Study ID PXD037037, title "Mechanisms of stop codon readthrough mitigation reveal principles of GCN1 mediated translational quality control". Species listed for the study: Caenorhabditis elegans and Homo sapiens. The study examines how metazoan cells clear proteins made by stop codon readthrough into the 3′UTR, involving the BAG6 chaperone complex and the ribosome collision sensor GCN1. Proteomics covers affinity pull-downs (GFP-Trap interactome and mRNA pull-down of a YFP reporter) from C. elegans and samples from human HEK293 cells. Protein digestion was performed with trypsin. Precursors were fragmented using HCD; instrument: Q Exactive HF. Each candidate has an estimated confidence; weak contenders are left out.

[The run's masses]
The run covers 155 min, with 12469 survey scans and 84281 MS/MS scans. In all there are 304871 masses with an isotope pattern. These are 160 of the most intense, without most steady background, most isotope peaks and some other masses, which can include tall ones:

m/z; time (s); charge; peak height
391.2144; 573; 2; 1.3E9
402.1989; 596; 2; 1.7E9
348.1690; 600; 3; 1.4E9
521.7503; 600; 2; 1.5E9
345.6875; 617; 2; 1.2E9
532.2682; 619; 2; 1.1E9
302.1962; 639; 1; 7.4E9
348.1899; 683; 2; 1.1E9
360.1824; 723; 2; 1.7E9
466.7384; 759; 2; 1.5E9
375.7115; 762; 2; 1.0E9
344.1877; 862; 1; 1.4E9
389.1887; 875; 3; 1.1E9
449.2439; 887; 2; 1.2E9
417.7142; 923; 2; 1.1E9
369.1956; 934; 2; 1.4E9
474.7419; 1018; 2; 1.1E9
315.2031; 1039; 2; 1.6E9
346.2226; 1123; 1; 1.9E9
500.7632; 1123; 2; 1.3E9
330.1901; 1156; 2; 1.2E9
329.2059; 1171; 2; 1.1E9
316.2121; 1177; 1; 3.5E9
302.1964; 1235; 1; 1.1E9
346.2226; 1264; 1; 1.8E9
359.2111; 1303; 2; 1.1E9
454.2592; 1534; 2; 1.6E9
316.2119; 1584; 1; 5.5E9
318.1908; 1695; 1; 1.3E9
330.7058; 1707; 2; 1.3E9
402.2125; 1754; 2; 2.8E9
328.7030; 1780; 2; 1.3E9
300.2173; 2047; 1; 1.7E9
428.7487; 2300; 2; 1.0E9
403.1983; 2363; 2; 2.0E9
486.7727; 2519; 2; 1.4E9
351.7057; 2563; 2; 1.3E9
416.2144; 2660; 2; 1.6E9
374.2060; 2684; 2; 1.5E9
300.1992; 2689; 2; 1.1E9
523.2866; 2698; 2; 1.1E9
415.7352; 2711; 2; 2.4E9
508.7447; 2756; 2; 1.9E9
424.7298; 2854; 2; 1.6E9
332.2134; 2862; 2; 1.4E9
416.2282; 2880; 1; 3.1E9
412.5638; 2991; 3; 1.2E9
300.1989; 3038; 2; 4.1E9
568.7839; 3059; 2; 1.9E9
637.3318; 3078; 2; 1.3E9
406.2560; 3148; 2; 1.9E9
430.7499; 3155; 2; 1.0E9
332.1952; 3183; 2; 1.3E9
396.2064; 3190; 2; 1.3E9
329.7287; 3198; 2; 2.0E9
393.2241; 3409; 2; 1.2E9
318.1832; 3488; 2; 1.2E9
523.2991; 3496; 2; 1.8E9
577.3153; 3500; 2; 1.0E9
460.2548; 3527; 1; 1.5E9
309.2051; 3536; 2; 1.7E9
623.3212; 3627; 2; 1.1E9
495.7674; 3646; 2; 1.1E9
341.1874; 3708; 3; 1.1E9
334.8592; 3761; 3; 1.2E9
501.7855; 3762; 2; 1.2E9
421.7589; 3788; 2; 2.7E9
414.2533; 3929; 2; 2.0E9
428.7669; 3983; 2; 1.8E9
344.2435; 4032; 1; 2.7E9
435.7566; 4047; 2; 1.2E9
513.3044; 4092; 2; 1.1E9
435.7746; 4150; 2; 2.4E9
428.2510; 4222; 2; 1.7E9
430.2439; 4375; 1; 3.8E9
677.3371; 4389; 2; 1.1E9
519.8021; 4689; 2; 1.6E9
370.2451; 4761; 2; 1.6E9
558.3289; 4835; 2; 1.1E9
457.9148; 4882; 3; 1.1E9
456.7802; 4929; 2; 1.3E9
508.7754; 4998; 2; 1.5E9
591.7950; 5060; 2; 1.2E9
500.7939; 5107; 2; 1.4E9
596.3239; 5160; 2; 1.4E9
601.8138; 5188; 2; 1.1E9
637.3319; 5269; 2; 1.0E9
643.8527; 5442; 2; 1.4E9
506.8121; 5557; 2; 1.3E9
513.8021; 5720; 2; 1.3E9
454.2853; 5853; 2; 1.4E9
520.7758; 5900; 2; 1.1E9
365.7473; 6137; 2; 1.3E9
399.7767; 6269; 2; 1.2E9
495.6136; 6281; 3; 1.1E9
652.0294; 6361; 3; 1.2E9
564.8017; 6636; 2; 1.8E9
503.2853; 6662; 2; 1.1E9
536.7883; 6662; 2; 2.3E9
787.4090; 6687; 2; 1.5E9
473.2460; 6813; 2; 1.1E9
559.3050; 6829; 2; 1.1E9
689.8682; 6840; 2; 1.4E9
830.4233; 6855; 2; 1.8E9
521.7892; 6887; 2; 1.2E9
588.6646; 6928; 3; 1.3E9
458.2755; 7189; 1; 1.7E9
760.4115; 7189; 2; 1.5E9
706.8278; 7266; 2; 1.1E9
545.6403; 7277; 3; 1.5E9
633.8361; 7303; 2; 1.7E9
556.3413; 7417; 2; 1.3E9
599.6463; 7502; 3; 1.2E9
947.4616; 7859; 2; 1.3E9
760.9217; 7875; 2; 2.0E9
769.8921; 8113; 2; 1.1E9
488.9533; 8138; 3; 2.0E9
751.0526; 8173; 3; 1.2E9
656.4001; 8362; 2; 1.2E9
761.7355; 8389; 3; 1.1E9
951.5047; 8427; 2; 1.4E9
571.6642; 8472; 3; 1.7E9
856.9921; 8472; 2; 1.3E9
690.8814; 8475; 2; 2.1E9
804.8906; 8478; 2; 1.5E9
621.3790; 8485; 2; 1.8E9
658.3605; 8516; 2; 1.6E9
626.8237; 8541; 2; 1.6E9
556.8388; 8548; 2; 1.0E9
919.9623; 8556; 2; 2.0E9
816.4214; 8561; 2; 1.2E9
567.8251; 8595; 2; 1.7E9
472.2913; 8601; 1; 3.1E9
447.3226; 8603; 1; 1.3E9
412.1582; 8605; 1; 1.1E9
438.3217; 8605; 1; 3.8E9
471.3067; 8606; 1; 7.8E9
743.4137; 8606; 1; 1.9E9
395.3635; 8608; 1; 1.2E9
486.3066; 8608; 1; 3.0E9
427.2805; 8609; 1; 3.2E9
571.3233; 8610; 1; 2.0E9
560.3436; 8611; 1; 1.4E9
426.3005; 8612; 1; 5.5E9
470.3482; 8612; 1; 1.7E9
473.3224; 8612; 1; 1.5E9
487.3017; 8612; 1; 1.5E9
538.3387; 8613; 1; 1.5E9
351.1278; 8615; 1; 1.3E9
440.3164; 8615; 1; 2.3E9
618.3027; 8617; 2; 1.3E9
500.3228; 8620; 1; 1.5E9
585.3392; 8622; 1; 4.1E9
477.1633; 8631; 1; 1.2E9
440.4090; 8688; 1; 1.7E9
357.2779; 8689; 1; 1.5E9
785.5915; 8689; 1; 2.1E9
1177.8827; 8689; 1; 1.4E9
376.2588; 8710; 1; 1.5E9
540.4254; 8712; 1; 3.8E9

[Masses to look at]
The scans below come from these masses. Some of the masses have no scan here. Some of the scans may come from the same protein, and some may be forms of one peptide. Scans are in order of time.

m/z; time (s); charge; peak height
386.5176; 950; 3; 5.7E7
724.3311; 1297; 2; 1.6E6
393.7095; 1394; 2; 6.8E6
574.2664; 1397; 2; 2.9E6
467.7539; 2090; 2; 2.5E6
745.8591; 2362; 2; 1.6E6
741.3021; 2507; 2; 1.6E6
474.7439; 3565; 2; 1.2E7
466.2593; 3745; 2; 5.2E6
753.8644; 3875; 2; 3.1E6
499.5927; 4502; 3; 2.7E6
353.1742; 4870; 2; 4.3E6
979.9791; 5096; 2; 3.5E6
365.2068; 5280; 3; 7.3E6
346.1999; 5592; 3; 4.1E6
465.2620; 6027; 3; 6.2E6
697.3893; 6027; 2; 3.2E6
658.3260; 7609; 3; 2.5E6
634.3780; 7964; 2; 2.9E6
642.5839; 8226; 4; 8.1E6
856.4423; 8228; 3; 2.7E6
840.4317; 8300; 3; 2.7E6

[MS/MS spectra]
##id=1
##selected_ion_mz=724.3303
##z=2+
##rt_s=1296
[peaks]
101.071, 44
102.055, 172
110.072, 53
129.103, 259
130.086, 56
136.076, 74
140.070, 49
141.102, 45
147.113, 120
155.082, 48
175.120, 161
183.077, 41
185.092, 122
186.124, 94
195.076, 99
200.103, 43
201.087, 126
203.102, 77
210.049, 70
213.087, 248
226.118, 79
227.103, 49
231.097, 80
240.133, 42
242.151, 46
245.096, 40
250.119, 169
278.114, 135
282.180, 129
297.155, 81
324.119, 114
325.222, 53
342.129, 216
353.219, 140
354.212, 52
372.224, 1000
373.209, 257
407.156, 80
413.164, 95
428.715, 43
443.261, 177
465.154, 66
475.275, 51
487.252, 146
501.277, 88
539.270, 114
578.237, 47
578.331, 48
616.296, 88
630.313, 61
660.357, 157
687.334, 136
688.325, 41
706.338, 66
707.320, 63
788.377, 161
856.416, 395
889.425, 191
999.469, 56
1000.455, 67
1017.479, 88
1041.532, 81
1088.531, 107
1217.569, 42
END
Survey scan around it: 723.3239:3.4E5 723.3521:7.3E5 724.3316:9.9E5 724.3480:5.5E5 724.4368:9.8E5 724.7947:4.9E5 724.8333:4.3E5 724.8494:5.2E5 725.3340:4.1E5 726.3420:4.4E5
Identified fragments: 147.113 [y1 +K], 373.209 [y3 +PE], 487.252 [y4 +N], 616.296 [y5 +E], 687.334 [y6 +A], 788.377 [y7 +T], 889.425 [y8 +T], 1017.479 [y9 +Q], 1088.531 [y10 +A], 1217.569 [y11 +E], 231.097 [b2 +ET], 129.103 [y1-H2O], 130.086 [y1-NH3], 999.469 [y9-H2O], 1000.455 [y9-NH3], 213.087 [b2-H2O], 342.129 [b3-H2O], 413.164 [b4-H2O], 102.055 [a1], 203.102 [a2], 101.071 [Imm-Q]
Call: ETEAQTTAENPEK
Assignment confidence: secure, 99%
Further peaks fit a co-eluting peptide: NYEGKPEEPTQR (2+), giving 175.120 [y1], 278.114 [b2], 407.156 [b3], 501.277 [y4], 856.416 [y7], 1041.532 [y9]

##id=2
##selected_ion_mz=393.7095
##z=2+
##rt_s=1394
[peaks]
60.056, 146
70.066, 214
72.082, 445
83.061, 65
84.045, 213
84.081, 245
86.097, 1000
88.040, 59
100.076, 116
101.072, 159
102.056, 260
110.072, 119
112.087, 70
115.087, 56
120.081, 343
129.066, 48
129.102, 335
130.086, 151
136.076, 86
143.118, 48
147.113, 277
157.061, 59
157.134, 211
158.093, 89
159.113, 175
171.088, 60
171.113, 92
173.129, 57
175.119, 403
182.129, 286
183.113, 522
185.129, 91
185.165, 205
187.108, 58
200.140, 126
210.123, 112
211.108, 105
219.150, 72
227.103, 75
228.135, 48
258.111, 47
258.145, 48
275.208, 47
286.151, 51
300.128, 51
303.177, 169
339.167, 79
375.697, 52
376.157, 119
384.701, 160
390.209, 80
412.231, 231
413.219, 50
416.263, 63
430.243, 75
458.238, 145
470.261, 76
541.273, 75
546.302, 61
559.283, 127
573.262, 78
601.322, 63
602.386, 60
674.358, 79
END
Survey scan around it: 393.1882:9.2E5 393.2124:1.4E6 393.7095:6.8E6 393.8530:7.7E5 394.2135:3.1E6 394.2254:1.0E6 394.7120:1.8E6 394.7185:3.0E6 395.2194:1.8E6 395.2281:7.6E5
Identified fragments: 175.119 [y1 +R], 430.243 [y4 +TGP], 559.283 [y5 +E], 129.066 [b2 +GA], 228.135 [b3 +V], 158.093 [y1-NH3], 412.231 [y4-H2O], 413.219 [y4-NH3], 541.273 [y5-H2O], 210.123 [b3-H2O], 339.167 [b4-H2O], 101.072 [a2], 200.140 [a3], 384.701 [p-H2O(2+)], 70.066 [Imm-P], 72.082 [Imm-V], 84.045 [Imm-E-H2O], 102.056 [Imm-E], 112.087 [Imm-R-NH3]
Call: GAVETGPR
Assignment confidence: uncertain, 55%

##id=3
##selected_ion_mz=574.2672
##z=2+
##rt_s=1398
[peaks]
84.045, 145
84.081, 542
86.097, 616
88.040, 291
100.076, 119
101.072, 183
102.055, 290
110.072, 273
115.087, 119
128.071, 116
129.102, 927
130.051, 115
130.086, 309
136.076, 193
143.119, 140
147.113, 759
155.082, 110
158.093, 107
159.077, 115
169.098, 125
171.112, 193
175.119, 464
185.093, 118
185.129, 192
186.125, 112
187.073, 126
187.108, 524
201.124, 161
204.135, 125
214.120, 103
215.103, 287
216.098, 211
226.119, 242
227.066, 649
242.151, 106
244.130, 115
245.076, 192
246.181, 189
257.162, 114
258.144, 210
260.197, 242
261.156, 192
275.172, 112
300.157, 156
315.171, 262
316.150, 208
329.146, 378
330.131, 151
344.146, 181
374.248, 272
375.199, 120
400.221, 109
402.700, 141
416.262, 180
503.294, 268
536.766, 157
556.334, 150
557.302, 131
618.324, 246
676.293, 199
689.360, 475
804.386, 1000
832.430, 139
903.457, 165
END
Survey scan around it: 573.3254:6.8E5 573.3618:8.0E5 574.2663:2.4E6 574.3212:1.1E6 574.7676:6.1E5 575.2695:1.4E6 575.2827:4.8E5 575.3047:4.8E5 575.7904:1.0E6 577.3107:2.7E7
Identified fragments: 147.113 [y1 +K], 374.248 [y3 +AR], 503.294 [y4 +E], 618.324 [y5 +D], 689.360 [y6 +A], 804.386 [y7 +D], 402.700 [y7(2+)], 903.457 [y8 +V], 130.051 [b1 +(ac)-S], 245.076 [b2 +D], 344.146 [b3 +V], 129.102 [y1-H2O], 130.086 [y1-NH3], 227.066 [b2-H2O], 102.055 [a1], 316.150 [a3], 330.131 [internal DVD], 84.045 [Imm-E-H2O], 84.081 [Imm-K-NH3], 88.040 [Imm-D]
Call: (ac)-SDVDADEARK
Assignment confidence: secure, 99%

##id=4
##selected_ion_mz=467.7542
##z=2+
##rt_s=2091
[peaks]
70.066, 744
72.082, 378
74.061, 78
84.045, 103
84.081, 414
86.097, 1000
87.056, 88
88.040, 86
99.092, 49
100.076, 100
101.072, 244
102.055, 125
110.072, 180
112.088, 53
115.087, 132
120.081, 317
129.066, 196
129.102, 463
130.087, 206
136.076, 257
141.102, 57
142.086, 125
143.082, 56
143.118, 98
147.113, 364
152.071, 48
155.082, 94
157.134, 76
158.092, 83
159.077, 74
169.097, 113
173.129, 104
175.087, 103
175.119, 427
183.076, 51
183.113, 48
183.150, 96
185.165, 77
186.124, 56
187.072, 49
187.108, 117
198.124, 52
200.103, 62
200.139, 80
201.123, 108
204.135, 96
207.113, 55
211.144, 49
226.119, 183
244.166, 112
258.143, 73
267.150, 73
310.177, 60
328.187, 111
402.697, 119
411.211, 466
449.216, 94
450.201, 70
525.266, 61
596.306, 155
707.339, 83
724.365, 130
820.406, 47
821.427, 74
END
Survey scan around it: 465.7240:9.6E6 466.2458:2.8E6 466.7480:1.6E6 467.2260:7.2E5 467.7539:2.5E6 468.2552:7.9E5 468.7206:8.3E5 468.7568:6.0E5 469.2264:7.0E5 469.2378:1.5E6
Identified fragments: 147.113 [y1 +K], 310.177 [y2 +Y], 525.266 [y4 +TN], 596.306 [y5 +A], 724.365 [y6 +Q], 411.211 [y7(2+) +P], 211.144 [b2 +LP], 129.102 [y1-H2O], 130.087 [y1-NH3], 707.339 [y6-NH3], 402.697 [y7-NH3(2+)], 183.150 [a2], 450.201 [internal ATNY], 70.066 [Imm-P], 74.061 [Imm-T], 84.045 [Imm-Q-NH3], 84.081 [Imm-K-NH3], 86.097 [Imm-L/I], 87.056 [Imm-N], 101.072 [Imm-Q], 136.076 [Imm-Y]
Call: LPQATNYK
Assignment confidence: secure, 99%

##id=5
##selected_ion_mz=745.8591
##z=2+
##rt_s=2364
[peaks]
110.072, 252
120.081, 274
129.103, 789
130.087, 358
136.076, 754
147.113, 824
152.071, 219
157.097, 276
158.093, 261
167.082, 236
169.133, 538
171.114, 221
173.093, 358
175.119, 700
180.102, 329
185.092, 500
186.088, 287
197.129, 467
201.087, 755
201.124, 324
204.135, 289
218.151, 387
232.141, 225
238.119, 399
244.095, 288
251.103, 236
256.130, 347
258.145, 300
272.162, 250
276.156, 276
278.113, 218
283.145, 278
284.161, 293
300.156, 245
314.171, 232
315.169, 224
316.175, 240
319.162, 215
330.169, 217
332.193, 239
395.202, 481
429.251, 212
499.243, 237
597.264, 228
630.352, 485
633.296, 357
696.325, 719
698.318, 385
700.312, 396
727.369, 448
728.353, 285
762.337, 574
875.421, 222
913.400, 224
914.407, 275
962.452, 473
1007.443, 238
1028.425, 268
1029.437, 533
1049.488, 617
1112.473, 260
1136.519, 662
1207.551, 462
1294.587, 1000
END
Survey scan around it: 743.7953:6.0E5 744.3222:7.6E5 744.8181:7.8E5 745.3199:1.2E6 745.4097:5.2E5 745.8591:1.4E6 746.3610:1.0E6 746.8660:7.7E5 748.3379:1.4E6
Identified fragments: 175.119 [y1 +R], 633.296 [y5], 762.337 [y6 +E], 875.421 [y7 +I], 962.452 [y8 +S], 1049.488 [y9 +S], 1136.519 [y10 +S], 1207.551 [y11 +A], 1294.587 [y12 +S], 696.325 [y13(2+) +P], 197.129 [b2 +VP], 284.161 [b3 +S], 158.093 [y1-NH3], 169.133 [a2], 238.119 [internal PSA-H2O], 256.130 [internal PSA], 330.169 [internal SIE]
Call: VPSASSSIESNEQR
Assignment confidence: secure, 99%
Further peaks fit a co-eluting peptide: AELM(ox)DSQTSDYGR (2+), giving 201.087 [b2], 232.141 [y2], 314.171 [b3], 395.202 [y3], 597.264 [y5], 913.400 [y8], 1028.425 [y9]

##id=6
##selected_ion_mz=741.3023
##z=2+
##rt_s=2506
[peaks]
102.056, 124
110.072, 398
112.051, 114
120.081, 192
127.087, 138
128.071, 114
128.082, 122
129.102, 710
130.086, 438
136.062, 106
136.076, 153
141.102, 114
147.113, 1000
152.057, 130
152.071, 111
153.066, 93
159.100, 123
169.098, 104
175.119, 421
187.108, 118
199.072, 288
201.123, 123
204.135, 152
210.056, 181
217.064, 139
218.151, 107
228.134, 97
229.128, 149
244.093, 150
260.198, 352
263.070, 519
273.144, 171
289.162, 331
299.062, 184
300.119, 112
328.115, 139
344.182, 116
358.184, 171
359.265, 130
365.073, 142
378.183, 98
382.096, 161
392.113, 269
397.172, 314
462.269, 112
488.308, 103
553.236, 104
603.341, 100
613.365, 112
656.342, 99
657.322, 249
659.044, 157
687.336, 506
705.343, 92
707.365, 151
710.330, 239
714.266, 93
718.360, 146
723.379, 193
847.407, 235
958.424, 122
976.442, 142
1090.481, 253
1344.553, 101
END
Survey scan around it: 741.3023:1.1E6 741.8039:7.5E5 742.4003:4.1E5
Identified fragments: 147.113 [y1 +K], 260.198 [y2 +I], 359.265 [y3 +V], 488.308 [y4 +E], 603.341 [y5 +D], 718.360 [y6 +D], 847.407 [y7 +E], 976.442 [y8 +E], 1090.481 [y9 +N], 263.070 [b2 +M(ox)D], 392.113 [b3 +E], 129.102 [y1-H2O], 130.086 [y1-NH3], 199.072 [b2-CH4SO], 328.115 [b3-CH4SO], 102.056 [Imm-E]
Call: M(ox)DENEEDDEVIK
Assignment confidence: secure, 99%

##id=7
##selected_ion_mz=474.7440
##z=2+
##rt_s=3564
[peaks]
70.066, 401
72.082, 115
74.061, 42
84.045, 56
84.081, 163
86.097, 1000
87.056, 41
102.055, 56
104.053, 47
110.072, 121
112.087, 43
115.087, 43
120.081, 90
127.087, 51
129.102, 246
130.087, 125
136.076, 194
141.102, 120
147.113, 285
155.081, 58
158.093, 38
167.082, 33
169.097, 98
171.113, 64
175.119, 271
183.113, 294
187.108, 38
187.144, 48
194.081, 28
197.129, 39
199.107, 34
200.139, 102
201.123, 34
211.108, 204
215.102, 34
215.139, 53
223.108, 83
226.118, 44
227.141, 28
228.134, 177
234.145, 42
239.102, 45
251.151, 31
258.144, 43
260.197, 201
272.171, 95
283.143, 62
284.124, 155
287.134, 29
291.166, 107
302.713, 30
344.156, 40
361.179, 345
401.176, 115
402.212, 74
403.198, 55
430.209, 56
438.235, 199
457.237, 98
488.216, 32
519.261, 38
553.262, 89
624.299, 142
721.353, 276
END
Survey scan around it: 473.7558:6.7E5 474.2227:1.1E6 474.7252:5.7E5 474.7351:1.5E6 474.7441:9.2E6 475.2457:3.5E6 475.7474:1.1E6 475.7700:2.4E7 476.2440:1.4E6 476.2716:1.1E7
Identified fragments: 147.113 [y1 +K], 234.145 [y2 +S], 291.166 [y3 +G], 438.235 [y4 +F], 553.262 [y5 +D], 624.299 [y6 +A], 721.353 [y7 +P], 361.179 [y7(2+)], 228.134 [b2 +LN], 129.102 [y1-H2O], 130.087 [y1-NH3], 211.108 [b2-NH3], 200.139 [a2], 141.102 [internal PA-CO], 169.097 [internal PA], 283.143 [internal NPA], 284.124 [internal PAD], 488.216 [internal PADFG], 70.066 [Imm-P], 84.081 [Imm-K-NH3], 86.097 [Imm-L/I], 87.056 [Imm-N], 120.081 [Imm-F]
Call: LNPADFGSK
Assignment confidence: secure, 99%

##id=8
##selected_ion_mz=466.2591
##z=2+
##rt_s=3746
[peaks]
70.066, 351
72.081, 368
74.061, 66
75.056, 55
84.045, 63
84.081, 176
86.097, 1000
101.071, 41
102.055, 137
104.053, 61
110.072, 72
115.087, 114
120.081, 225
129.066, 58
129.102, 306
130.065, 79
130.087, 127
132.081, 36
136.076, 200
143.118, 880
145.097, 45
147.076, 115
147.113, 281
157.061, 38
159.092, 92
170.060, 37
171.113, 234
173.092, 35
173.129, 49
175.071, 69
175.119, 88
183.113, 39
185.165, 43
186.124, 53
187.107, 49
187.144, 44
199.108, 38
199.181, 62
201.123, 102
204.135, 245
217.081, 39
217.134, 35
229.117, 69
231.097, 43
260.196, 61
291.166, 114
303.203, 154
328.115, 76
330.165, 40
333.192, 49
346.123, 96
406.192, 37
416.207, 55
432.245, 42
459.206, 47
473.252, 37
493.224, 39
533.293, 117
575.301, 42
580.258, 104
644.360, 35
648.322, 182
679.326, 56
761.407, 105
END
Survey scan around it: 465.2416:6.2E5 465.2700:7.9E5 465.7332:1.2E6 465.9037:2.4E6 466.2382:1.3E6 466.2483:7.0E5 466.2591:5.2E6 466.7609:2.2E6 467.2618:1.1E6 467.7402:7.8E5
Identified fragments: 147.113 [y1 +K], 204.135 [y2 +G], 303.203 [y3 +V], 432.245 [y4 +E], 533.293 [y5 +T], 648.322 [y6 +D], 761.407 [y7 +I], 171.113 [b2 +GI], 129.102 [y1-H2O], 130.087 [y1-NH3], 186.124 [y2-H2O], 187.107 [y2-NH3], 143.118 [a2], 201.123 [internal ID-CO], 217.081 [internal DT], 229.117 [internal ID], 231.097 [internal TE], 328.115 [internal DTE-H2O], 330.165 [internal IDT], 346.123 [internal DTE], 459.206 [internal IDTE], 72.081 [Imm-V], 74.061 [Imm-T], 84.045 [Imm-E-H2O], 84.081 [Imm-K-NH3], 86.097 [Imm-L/I], 102.055 [Imm-E]
Call: GIIDTEVGK
Assignment confidence: secure, 99%

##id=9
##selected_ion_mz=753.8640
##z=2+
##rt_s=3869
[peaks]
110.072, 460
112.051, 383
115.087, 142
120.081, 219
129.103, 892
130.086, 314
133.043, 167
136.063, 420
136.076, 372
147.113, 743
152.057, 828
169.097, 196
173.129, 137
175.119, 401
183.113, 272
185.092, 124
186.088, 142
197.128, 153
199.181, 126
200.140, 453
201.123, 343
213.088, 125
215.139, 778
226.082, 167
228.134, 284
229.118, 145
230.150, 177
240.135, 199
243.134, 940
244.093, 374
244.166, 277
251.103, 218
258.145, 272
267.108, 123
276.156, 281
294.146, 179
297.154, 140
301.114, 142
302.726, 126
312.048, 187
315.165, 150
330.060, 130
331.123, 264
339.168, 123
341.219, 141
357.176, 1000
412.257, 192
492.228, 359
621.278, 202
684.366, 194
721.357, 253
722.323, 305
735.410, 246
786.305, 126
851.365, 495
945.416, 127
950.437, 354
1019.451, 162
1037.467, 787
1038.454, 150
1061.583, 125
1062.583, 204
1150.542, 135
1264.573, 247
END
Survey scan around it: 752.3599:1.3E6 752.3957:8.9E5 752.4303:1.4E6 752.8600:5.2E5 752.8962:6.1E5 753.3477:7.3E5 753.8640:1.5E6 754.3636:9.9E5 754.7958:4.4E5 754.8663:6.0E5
Identified fragments: 147.113 [y1 +K], 276.156 [y2 +E], 492.228 [y4 +TD], 621.278 [y5 +E], 722.323 [y6 +T], 851.365 [y7 +E], 950.437 [y8 +V], 1037.467 [y9 +S], 1150.542 [y10 +L], 1264.573 [y11 +N], 243.134 [b2 +IE], 357.176 [b3 +N], 129.103 [y1-H2O], 130.086 [y1-NH3], 258.145 [y2-H2O], 1019.451 [y9-H2O], 339.168 [b3-H2O], 215.139 [a2], 297.154 [internal NLS-H2O], 315.165 [internal NLS]
Call: IENLSVETETDEK
Assignment confidence: secure, 99%

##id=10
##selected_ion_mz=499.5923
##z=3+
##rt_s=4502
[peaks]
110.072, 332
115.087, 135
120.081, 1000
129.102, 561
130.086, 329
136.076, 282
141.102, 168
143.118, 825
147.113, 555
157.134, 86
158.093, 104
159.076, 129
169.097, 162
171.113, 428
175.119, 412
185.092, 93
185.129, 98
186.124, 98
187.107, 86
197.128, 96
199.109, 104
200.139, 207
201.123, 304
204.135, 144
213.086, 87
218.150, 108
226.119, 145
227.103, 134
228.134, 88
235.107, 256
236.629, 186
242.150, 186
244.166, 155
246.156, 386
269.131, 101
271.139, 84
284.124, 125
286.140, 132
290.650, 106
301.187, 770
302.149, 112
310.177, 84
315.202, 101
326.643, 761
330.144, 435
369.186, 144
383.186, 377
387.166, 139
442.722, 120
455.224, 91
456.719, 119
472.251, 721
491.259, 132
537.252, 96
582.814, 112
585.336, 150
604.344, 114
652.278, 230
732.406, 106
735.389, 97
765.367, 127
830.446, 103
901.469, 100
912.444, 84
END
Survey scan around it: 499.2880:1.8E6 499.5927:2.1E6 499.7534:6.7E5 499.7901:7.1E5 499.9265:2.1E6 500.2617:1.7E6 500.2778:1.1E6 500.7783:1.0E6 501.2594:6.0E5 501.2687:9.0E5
Identified fragments: 175.119 [y1 +R], 246.156 [y2 +A], 472.251 [y4 +PE], 236.629 [y4(2+)], 585.336 [y5 +L], 732.406 [y6 +F], 537.252 [b4], 269.131 [b4(2+)], 652.278 [b5 +D], 326.643 [b5(2+)], 765.367 [b6 +L], 383.186 [b6(2+)], 456.719 [b7(2+) +F], 158.093 [y1-NH3], 455.224 [y4-NH3], 110.072 [Imm-H], 120.081 [Imm-F]
Call: DQRHDLFLPEAR
Assignment confidence: secure, 99%

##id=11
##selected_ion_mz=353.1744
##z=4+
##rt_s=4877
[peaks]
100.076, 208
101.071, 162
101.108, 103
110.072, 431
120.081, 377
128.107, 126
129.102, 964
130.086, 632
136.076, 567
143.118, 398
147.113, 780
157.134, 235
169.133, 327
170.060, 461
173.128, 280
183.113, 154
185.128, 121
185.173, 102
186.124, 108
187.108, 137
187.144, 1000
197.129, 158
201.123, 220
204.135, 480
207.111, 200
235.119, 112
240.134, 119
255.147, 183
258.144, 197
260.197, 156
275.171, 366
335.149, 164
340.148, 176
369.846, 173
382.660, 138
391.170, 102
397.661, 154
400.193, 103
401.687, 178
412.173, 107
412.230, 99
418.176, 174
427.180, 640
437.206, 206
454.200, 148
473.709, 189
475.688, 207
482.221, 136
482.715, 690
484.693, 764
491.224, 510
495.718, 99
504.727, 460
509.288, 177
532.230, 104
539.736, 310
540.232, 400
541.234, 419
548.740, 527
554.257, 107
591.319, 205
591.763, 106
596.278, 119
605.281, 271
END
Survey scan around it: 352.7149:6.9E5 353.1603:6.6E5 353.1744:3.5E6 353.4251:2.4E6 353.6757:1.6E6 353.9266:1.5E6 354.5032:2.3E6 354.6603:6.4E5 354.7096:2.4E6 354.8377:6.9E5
Identified fragments: no assignments
Call: not identified

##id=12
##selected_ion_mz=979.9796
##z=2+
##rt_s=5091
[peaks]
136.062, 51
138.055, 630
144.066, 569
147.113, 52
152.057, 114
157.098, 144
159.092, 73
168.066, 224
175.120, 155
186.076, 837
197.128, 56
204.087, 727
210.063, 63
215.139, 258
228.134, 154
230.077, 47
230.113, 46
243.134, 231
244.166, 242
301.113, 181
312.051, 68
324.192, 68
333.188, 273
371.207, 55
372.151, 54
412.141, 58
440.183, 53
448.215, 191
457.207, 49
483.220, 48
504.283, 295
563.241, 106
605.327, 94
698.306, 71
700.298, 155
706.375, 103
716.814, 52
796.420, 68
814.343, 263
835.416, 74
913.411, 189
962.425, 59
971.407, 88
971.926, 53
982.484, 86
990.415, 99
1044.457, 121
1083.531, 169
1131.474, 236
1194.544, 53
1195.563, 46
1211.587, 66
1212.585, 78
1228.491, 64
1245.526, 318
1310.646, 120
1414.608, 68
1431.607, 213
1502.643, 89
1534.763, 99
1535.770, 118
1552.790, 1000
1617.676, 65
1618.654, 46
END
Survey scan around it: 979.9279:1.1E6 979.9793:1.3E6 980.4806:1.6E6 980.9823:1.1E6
Identified fragments: 147.113 [y1 +K], 244.166 [y2 +P], 504.283 [y4 +PY], 605.327 [y5 +T], 706.375 [y6 +T], 835.416 [y7 +E], 982.484 [y8 +F], 1083.531 [y9 +T], 1211.587 [y10 +Q], 1310.646 [y11 +V], 243.134 [b2 +EI], 1194.544 [y10-NH3], 324.192 [b3-H2O], 215.139 [a2], 138.055 [HexNAc fragment oxonium], 144.066 [HexNAc fragment oxonium], 168.066 [HexNAc-2H2O oxonium], 186.076 [HexNAc-H2O oxonium], 204.087 [HexNAc oxonium], 1552.790 [Y0], 228.134 [internal VQ], 230.113 [internal QT], 1212.585 [y10 isotope]
Call: EIVQTFETTPYPK + O-linked sugar of composition HexNAc2 (+406.159 Da) (site open)
Assignment confidence: probable, 90%

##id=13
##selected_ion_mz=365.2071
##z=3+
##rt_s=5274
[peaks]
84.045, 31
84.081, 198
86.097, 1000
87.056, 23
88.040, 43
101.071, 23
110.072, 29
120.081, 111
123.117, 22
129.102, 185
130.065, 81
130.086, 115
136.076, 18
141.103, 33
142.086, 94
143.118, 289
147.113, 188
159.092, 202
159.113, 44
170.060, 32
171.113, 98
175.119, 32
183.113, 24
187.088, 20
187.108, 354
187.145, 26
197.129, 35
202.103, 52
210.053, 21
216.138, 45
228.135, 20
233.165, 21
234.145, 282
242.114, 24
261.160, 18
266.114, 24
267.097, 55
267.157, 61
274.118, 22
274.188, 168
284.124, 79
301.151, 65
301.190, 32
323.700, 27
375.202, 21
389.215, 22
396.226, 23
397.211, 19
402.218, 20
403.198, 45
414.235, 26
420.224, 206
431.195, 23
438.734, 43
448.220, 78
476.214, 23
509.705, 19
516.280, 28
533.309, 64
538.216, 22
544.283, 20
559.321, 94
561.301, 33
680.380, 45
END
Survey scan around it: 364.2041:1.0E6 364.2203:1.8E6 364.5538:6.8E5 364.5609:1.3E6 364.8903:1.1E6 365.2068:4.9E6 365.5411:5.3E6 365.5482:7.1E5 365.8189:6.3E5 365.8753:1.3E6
Identified fragments: 147.113 [y1 +K], 234.145 [y2 +S], 420.224 [y3 +W], 533.309 [y4 +I], 267.157 [y4(2+)], 680.380 [y5 +F], 228.135 [b2 +LN], 414.235 [b3 +K(cm)], 561.301 [b4 +F], 129.102 [y1-H2O], 130.086 [y1-NH3], 216.138 [y2-H2O], 402.218 [y3-H2O], 403.198 [y3-NH3], 202.103 [y3-NH3(2+)], 516.280 [y4-NH3], 396.226 [b3-H2O], 397.211 [b3-NH3], 544.283 [b4-NH3], 233.165 [internal FI-CO], 261.160 [internal FI], 274.118 [internal WS], 301.151 [internal NK(cm)], 448.220 [internal NK(cm)F], 84.081 [Imm-K-NH3], 86.097 [Imm-L/I], 87.056 [Imm-N], 120.081 [Imm-F], 159.092 [Imm-W]
Call: LNK(cm)FIWSK
Assignment confidence: favoured, 75%

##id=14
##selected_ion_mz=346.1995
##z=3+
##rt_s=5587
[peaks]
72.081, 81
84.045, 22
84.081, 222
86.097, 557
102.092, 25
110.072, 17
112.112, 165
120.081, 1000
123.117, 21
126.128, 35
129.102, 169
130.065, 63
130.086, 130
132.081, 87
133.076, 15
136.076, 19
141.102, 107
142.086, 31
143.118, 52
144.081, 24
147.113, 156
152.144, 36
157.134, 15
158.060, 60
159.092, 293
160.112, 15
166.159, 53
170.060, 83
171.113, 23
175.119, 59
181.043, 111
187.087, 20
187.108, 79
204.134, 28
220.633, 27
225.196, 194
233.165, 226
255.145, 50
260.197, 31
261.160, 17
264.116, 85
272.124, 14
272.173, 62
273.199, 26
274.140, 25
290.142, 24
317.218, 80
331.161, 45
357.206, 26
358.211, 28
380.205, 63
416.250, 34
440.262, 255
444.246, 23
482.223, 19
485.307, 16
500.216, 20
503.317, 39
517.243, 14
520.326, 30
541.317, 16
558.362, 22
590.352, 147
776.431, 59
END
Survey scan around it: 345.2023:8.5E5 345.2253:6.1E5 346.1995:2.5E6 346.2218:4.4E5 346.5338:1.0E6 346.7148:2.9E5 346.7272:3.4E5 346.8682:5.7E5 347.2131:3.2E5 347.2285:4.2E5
Identified fragments: 147.113 [y1 +K], 260.197 [y2 +I], 317.218 [y3 +G], 503.317 [y4 +K(cm)], 590.352 [y5 +S], 776.431 [y6 +W], 261.160 [b2 +FI], 129.102 [y1-H2O], 130.086 [y1-NH3], 485.307 [y4-H2O], 380.205 [y6-NH3(2+)], 233.165 [a2], 143.118 [internal GI-CO], 171.113 [internal GI], 274.140 [internal SK(cm)], 331.161 [internal SK(cm)G], 444.246 [internal SK(cm)GI], 517.243 [internal WSK(cm)G], 84.081 [Imm-K-NH3], 86.097 [Imm-L/I], 120.081 [Imm-F], 159.092 [Imm-W]
Call: FIWSK(cm)GIK
Assignment confidence: favoured, 75%

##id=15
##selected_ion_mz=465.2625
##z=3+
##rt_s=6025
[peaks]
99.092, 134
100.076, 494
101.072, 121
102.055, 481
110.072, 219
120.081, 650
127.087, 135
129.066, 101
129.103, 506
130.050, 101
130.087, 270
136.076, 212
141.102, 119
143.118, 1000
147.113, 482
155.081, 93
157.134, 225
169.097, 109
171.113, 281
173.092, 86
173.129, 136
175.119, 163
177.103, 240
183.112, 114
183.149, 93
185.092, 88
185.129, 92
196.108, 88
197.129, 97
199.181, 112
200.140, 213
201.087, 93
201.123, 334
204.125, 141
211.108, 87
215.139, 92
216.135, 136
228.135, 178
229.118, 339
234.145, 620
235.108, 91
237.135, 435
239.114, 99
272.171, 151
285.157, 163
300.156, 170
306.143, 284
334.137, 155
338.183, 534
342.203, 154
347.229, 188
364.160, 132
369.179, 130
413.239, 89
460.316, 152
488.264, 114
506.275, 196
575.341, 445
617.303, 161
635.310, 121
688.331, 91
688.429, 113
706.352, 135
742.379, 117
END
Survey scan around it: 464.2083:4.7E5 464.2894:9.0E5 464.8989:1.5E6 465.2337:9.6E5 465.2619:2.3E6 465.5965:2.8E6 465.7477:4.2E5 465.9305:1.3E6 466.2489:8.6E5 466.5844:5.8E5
Identified fragments: 147.113 [y1 +K], 234.145 [y2 +S], 347.229 [y3 +I], 460.316 [y4 +L], 575.341 [y5 +D], 688.429 [y6 +I], 237.135 [b2 +VH], 338.183 [b3 +T], 506.275 [b5 +PA], 635.310 [b6 +E], 706.352 [b7 +A], 129.103 [y1-H2O], 130.087 [y1-NH3], 216.135 [y2-H2O], 488.264 [b5-H2O], 617.303 [b6-H2O], 300.156 [internal AID], 342.203 [internal IDL], 369.179 [internal PAEA], 413.239 [internal AIDL], 102.055 [Imm-E], 110.072 [Imm-H]
Call: VHTPAEAIDLISK
Assignment confidence: secure, 99%

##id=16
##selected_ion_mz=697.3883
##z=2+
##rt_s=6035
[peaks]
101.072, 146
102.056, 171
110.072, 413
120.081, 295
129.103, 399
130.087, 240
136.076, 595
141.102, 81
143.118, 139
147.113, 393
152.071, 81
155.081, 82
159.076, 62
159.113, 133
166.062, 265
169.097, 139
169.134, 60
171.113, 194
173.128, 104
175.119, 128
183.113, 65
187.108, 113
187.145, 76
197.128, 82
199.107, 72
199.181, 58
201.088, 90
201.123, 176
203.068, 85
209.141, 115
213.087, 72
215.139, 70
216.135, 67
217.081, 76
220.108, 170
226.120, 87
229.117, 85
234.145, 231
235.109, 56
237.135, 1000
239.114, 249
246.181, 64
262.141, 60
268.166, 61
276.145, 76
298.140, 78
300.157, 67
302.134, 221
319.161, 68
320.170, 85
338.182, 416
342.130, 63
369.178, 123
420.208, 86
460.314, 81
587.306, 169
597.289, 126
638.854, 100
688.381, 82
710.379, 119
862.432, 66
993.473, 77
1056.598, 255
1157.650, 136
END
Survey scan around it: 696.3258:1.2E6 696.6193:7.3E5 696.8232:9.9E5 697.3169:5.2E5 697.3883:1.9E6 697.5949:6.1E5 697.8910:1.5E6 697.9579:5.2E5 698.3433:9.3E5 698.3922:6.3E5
The same neutral mass as scan 15, at another charge and at about the same time. Recurring here: scan 15's b2, b3, y1, y2 and y4.
Identified fragments: 147.113 [y1 +K], 234.145 [y2 +S], 460.314 [y4 +LI], 1056.598 [y10], 1157.650 [y11 +T], 237.135 [b2 +VH], 338.182 [b3 +T], 129.103 [y1-H2O], 130.087 [y1-NH3], 216.135 [y2-H2O], 638.854 [y12-H2O(2+)], 320.170 [b3-H2O], 209.141 [a2], 688.381 [p-H2O(2+)], 298.140 [internal PAE], 300.157 [internal AID], 369.178 [internal PAEA], 597.289 [internal PAEAID], 102.056 [Imm-E], 110.072 [Imm-H]
Call: VHTPAEAIDLISK
Assignment confidence: probable, 90%
Further peaks fit a co-eluting peptide: SDVVMFQPDEVK (2+), giving 203.068 [b2], 246.181 [y2], 302.134 [b3], 587.306 [y5], 862.432 [y7], 993.473 [y8]

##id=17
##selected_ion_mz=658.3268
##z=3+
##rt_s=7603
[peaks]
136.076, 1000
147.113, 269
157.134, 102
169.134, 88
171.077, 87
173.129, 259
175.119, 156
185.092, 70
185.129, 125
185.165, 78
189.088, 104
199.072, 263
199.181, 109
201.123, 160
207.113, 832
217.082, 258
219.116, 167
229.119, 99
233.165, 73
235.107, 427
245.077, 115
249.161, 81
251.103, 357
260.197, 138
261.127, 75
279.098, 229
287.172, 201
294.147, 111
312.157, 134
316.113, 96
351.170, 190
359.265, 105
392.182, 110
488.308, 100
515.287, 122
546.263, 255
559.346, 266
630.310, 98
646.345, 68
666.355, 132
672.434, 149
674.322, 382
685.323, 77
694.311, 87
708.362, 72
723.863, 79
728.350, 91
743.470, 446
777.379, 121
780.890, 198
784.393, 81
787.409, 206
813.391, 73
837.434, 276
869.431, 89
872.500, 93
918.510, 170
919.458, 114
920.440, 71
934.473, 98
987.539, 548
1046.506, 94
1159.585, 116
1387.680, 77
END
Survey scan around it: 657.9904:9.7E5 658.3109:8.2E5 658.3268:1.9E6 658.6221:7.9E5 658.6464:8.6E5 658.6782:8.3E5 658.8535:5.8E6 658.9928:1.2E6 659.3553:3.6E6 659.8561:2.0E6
Identified fragments: 147.113 [y1 +K], 294.147 [y2 +M(ox)], 351.170 [y3 +G], 694.311 [y6 +DLD], 869.431 [y15(2+)], 235.107 [b2 +AY], 287.172 [y3-CH4SO], 630.310 [y6-CH4SO], 777.379 [y7-CH4SO], 837.434 [y15-CH4SO(2+)], 207.113 [a2], 136.076 [Imm-Y]
Call: AYLNDGREVLFDLDGM(ox)K picked at isotope +1
Assignment confidence: outside chance, 25%

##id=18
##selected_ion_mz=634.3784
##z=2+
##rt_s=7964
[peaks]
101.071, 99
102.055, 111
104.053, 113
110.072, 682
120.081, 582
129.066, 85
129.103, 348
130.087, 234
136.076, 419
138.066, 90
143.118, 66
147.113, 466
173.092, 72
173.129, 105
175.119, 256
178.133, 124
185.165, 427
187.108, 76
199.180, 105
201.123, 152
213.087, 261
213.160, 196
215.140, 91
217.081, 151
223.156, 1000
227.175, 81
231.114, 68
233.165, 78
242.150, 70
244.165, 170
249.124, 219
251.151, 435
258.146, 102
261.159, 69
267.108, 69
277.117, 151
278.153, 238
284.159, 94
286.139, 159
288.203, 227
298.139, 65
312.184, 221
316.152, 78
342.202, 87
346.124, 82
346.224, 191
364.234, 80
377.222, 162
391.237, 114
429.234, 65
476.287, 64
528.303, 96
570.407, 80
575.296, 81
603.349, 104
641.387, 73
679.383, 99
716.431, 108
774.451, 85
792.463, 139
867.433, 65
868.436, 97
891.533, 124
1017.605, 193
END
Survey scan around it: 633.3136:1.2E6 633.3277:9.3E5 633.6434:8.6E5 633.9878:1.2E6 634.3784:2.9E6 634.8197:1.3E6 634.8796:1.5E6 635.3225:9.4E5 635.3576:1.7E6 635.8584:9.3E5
Identified fragments: 147.113 [y1 +K], 278.153 [y2 +M], 377.222 [y3 +V], 476.287 [y4 +V], 1017.605 [y9], 251.151 [b2 +HI], 364.234 [b3 +L], 679.383 [b6 +LDS], 792.463 [b7 +L], 891.533 [b8 +V], 129.103 [y1-H2O], 130.087 [y1-NH3], 346.224 [b3-H2O], 774.451 [b7-H2O], 223.156 [a2], 298.139 [internal LDS-H2O], 316.152 [internal LDS], 342.202 [internal LLD], 429.234 [internal LLDS], 104.053 [Imm-M], 110.072 [Imm-H]
Call: HILLDSLVVMK
Assignment confidence: secure, 99%

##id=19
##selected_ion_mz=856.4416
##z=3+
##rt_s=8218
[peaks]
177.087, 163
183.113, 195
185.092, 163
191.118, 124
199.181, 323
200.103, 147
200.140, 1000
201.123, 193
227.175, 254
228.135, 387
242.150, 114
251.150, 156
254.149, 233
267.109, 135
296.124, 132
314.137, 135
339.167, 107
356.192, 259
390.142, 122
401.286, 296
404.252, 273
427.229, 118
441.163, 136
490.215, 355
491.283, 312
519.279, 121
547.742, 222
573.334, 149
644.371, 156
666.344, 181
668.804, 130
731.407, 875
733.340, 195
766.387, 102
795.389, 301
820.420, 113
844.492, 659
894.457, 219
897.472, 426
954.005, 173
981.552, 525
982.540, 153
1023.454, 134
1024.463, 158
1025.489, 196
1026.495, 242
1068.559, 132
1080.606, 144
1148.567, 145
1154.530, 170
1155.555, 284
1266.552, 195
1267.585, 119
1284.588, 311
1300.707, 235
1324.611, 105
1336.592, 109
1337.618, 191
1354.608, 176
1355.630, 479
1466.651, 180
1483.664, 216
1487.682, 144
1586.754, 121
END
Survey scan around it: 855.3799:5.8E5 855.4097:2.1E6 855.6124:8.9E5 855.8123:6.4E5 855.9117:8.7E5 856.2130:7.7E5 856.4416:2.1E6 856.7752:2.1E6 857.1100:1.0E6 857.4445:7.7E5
Identified fragments: 401.286 [y3 +LLR], 573.334 [y5 +GD], 644.371 [y6 +A], 731.407 [y7 +S], 844.492 [y8 +L], 981.552 [y9 +H], 491.283 [y9(2+)], 1080.606 [y10 +V], 1300.707 [y12 +GY], 897.472 [y16(2+)], 954.005 [y17(2+) +I], 1068.559 [y19(2+) +TQ], 1148.567 [y20(2+) +C(cam)], 1154.530 [b10], 1267.585 [b11 +L], 1324.611 [b12 +G], 1487.682 [b13 +Y], 1586.754 [b14 +V], 1026.495 [b19(2+)], 820.420 [y15-NH3(2+)], 254.149 [b3-H2O], 1023.454 [b9-NH3], 390.142 [internal C(cam)TQ], 1024.463 [b9-NH3 isotope]
Call: GTIC(cam)TQIHENLGYVHLSAGDLLR
Assignment confidence: secure, 99%
Further peaks fit a co-eluting peptide: NIQAEEMVEFDSGIK (2+), giving 228.135 [b2], 356.192 [b3], 404.252 [y4], 427.229 [b4], 519.279 [y5], 666.344 [y6], 795.389 [y7], 894.457 [y8], 1025.489 [y9], 1354.608 [y12]

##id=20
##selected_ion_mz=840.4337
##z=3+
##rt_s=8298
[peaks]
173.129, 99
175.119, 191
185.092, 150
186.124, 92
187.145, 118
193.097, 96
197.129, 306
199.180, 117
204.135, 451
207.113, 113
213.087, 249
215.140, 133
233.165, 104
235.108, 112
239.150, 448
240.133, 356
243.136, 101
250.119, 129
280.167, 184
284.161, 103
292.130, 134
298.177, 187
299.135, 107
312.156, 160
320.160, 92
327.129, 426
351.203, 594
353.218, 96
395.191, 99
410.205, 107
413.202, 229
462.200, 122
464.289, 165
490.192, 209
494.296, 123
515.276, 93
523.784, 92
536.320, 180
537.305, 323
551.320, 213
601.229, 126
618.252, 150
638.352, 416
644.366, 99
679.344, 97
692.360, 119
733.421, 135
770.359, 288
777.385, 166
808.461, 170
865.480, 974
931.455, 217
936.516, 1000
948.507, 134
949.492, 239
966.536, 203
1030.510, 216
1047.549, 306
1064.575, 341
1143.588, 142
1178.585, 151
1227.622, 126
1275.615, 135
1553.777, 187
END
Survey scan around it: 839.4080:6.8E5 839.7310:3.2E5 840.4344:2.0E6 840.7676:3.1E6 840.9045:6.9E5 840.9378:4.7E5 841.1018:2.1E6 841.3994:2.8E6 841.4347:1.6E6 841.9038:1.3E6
Identified fragments: 204.135 [y2 +GK], 351.203 [y3 +F], 464.289 [y4 +L], 551.320 [y5 +S], 638.352 [y6 +S], 808.461 [y8 +GL], 865.480 [y9 +G], 936.516 [y10 +A], 1064.575 [y11 +Q], 1553.777 [y15], 777.385 [y15(2+)], 966.536 [b9], 186.124 [y2-H2O], 1047.549 [y11-NH3], 239.150 [b2-H2O], 240.133 [b2-NH3], 536.320 [b5-H2O], 537.305 [b5-NH3], 733.421 [b7-NH3], 948.507 [b9-H2O], 949.492 [b9-NH3], 523.784 [b10-NH3(2+)], 1275.615 [b12-NH3], 185.092 [internal PS], 197.129 [internal PV], 213.087 [internal PD], 280.167 [internal PSL-H2O], 284.161 [internal PVS], 292.130 [internal YQ], 298.177 [internal PSL], 327.129 [internal PDN], 413.202 [internal PVSE], 490.192 [internal PDNY], 494.296 [internal PSLPV], 618.252 [internal PDNYQ]
Call: QKPSLPVSEPDNYQAGGLSSLFGK
Assignment confidence: secure, 99%

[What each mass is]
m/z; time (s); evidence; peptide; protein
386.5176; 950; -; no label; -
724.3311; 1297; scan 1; ETEAQTTAENPEK; mel-46
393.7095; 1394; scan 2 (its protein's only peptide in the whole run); GAVETGPR (uncertain); SOX30, if the peptide is right (rests on one peptide)
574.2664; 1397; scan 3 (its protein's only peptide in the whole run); (ac)-SDVDADEARK; tni-4 (rests on one peptide)
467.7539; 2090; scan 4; LPQATNYK; Prominin-like protein (Q21571)
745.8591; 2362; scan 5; VPSASSSIESNEQR; Prion-like-(Q/N-rich)-domain-bearing protein (Q23447)
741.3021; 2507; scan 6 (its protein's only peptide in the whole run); M(ox)DENEEDDEVIK; Small integral membrane protein 15 (D7SFL9) (rests on one peptide)
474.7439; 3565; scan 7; LNPADFGSK; mrps-25
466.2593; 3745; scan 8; GIIDTEVGK; rme-8
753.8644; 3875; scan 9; IENLSVETETDEK; mel-46
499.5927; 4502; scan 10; DQRHDLFLPEAR; rme-8
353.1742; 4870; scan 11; no label; -
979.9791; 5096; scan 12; EIVQTFETTPYPK and O-linked sugar of composition HexNAc2 (+406.159 Da), position not fixed by the fragments; Prion-like-(Q/N-rich)-domain-bearing protein (Q23447)
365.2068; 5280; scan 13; LNK(cm)FIWSK (uncertain); rpl-31, if the peptide is right
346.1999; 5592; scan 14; FIWSK(cm)GIK (uncertain); rpl-31, if the peptide is right
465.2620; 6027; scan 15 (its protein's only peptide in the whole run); VHTPAEAIDLISK; gsk-3 (rests on one peptide)
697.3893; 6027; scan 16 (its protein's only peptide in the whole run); VHTPAEAIDLISK; gsk-3 (rests on one peptide)
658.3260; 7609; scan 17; AYLNDGREVLFDLDGM(ox)K picked at isotope +1 (only a guess); mrps-25, if the peptide is right
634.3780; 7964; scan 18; HILLDSLVVMK; eif-3.H
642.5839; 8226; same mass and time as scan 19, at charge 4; GTIC(cam)TQIHENLGYVHLSAGDLLR; C29F7.3
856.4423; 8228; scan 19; GTIC(cam)TQIHENLGYVHLSAGDLLR; C29F7.3
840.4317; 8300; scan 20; QKPSLPVSEPDNYQAGGLSSLFGK; rbm-34

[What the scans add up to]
- Scans 1 and 9: 2 peptides of ATP-dependent RNA helicase (mel-46, G5ED26). These scans cover residues 478-490 and 853-865 of its 973 residues.
- Scans 5 and 12: 2 peptides of Prion-like-(Q/N-rich)-domain-bearing protein (CELE_ZK180.6, Q23447). These scans cover residues 248-261 and 271-283 of its 701 residues.
- Scans 8 and 10: 2 peptides of Endocytosis protein RME-8 (rme-8, G5ED36). These scans cover residues 1975-1983 and 2225-2236 of its 2279 residues.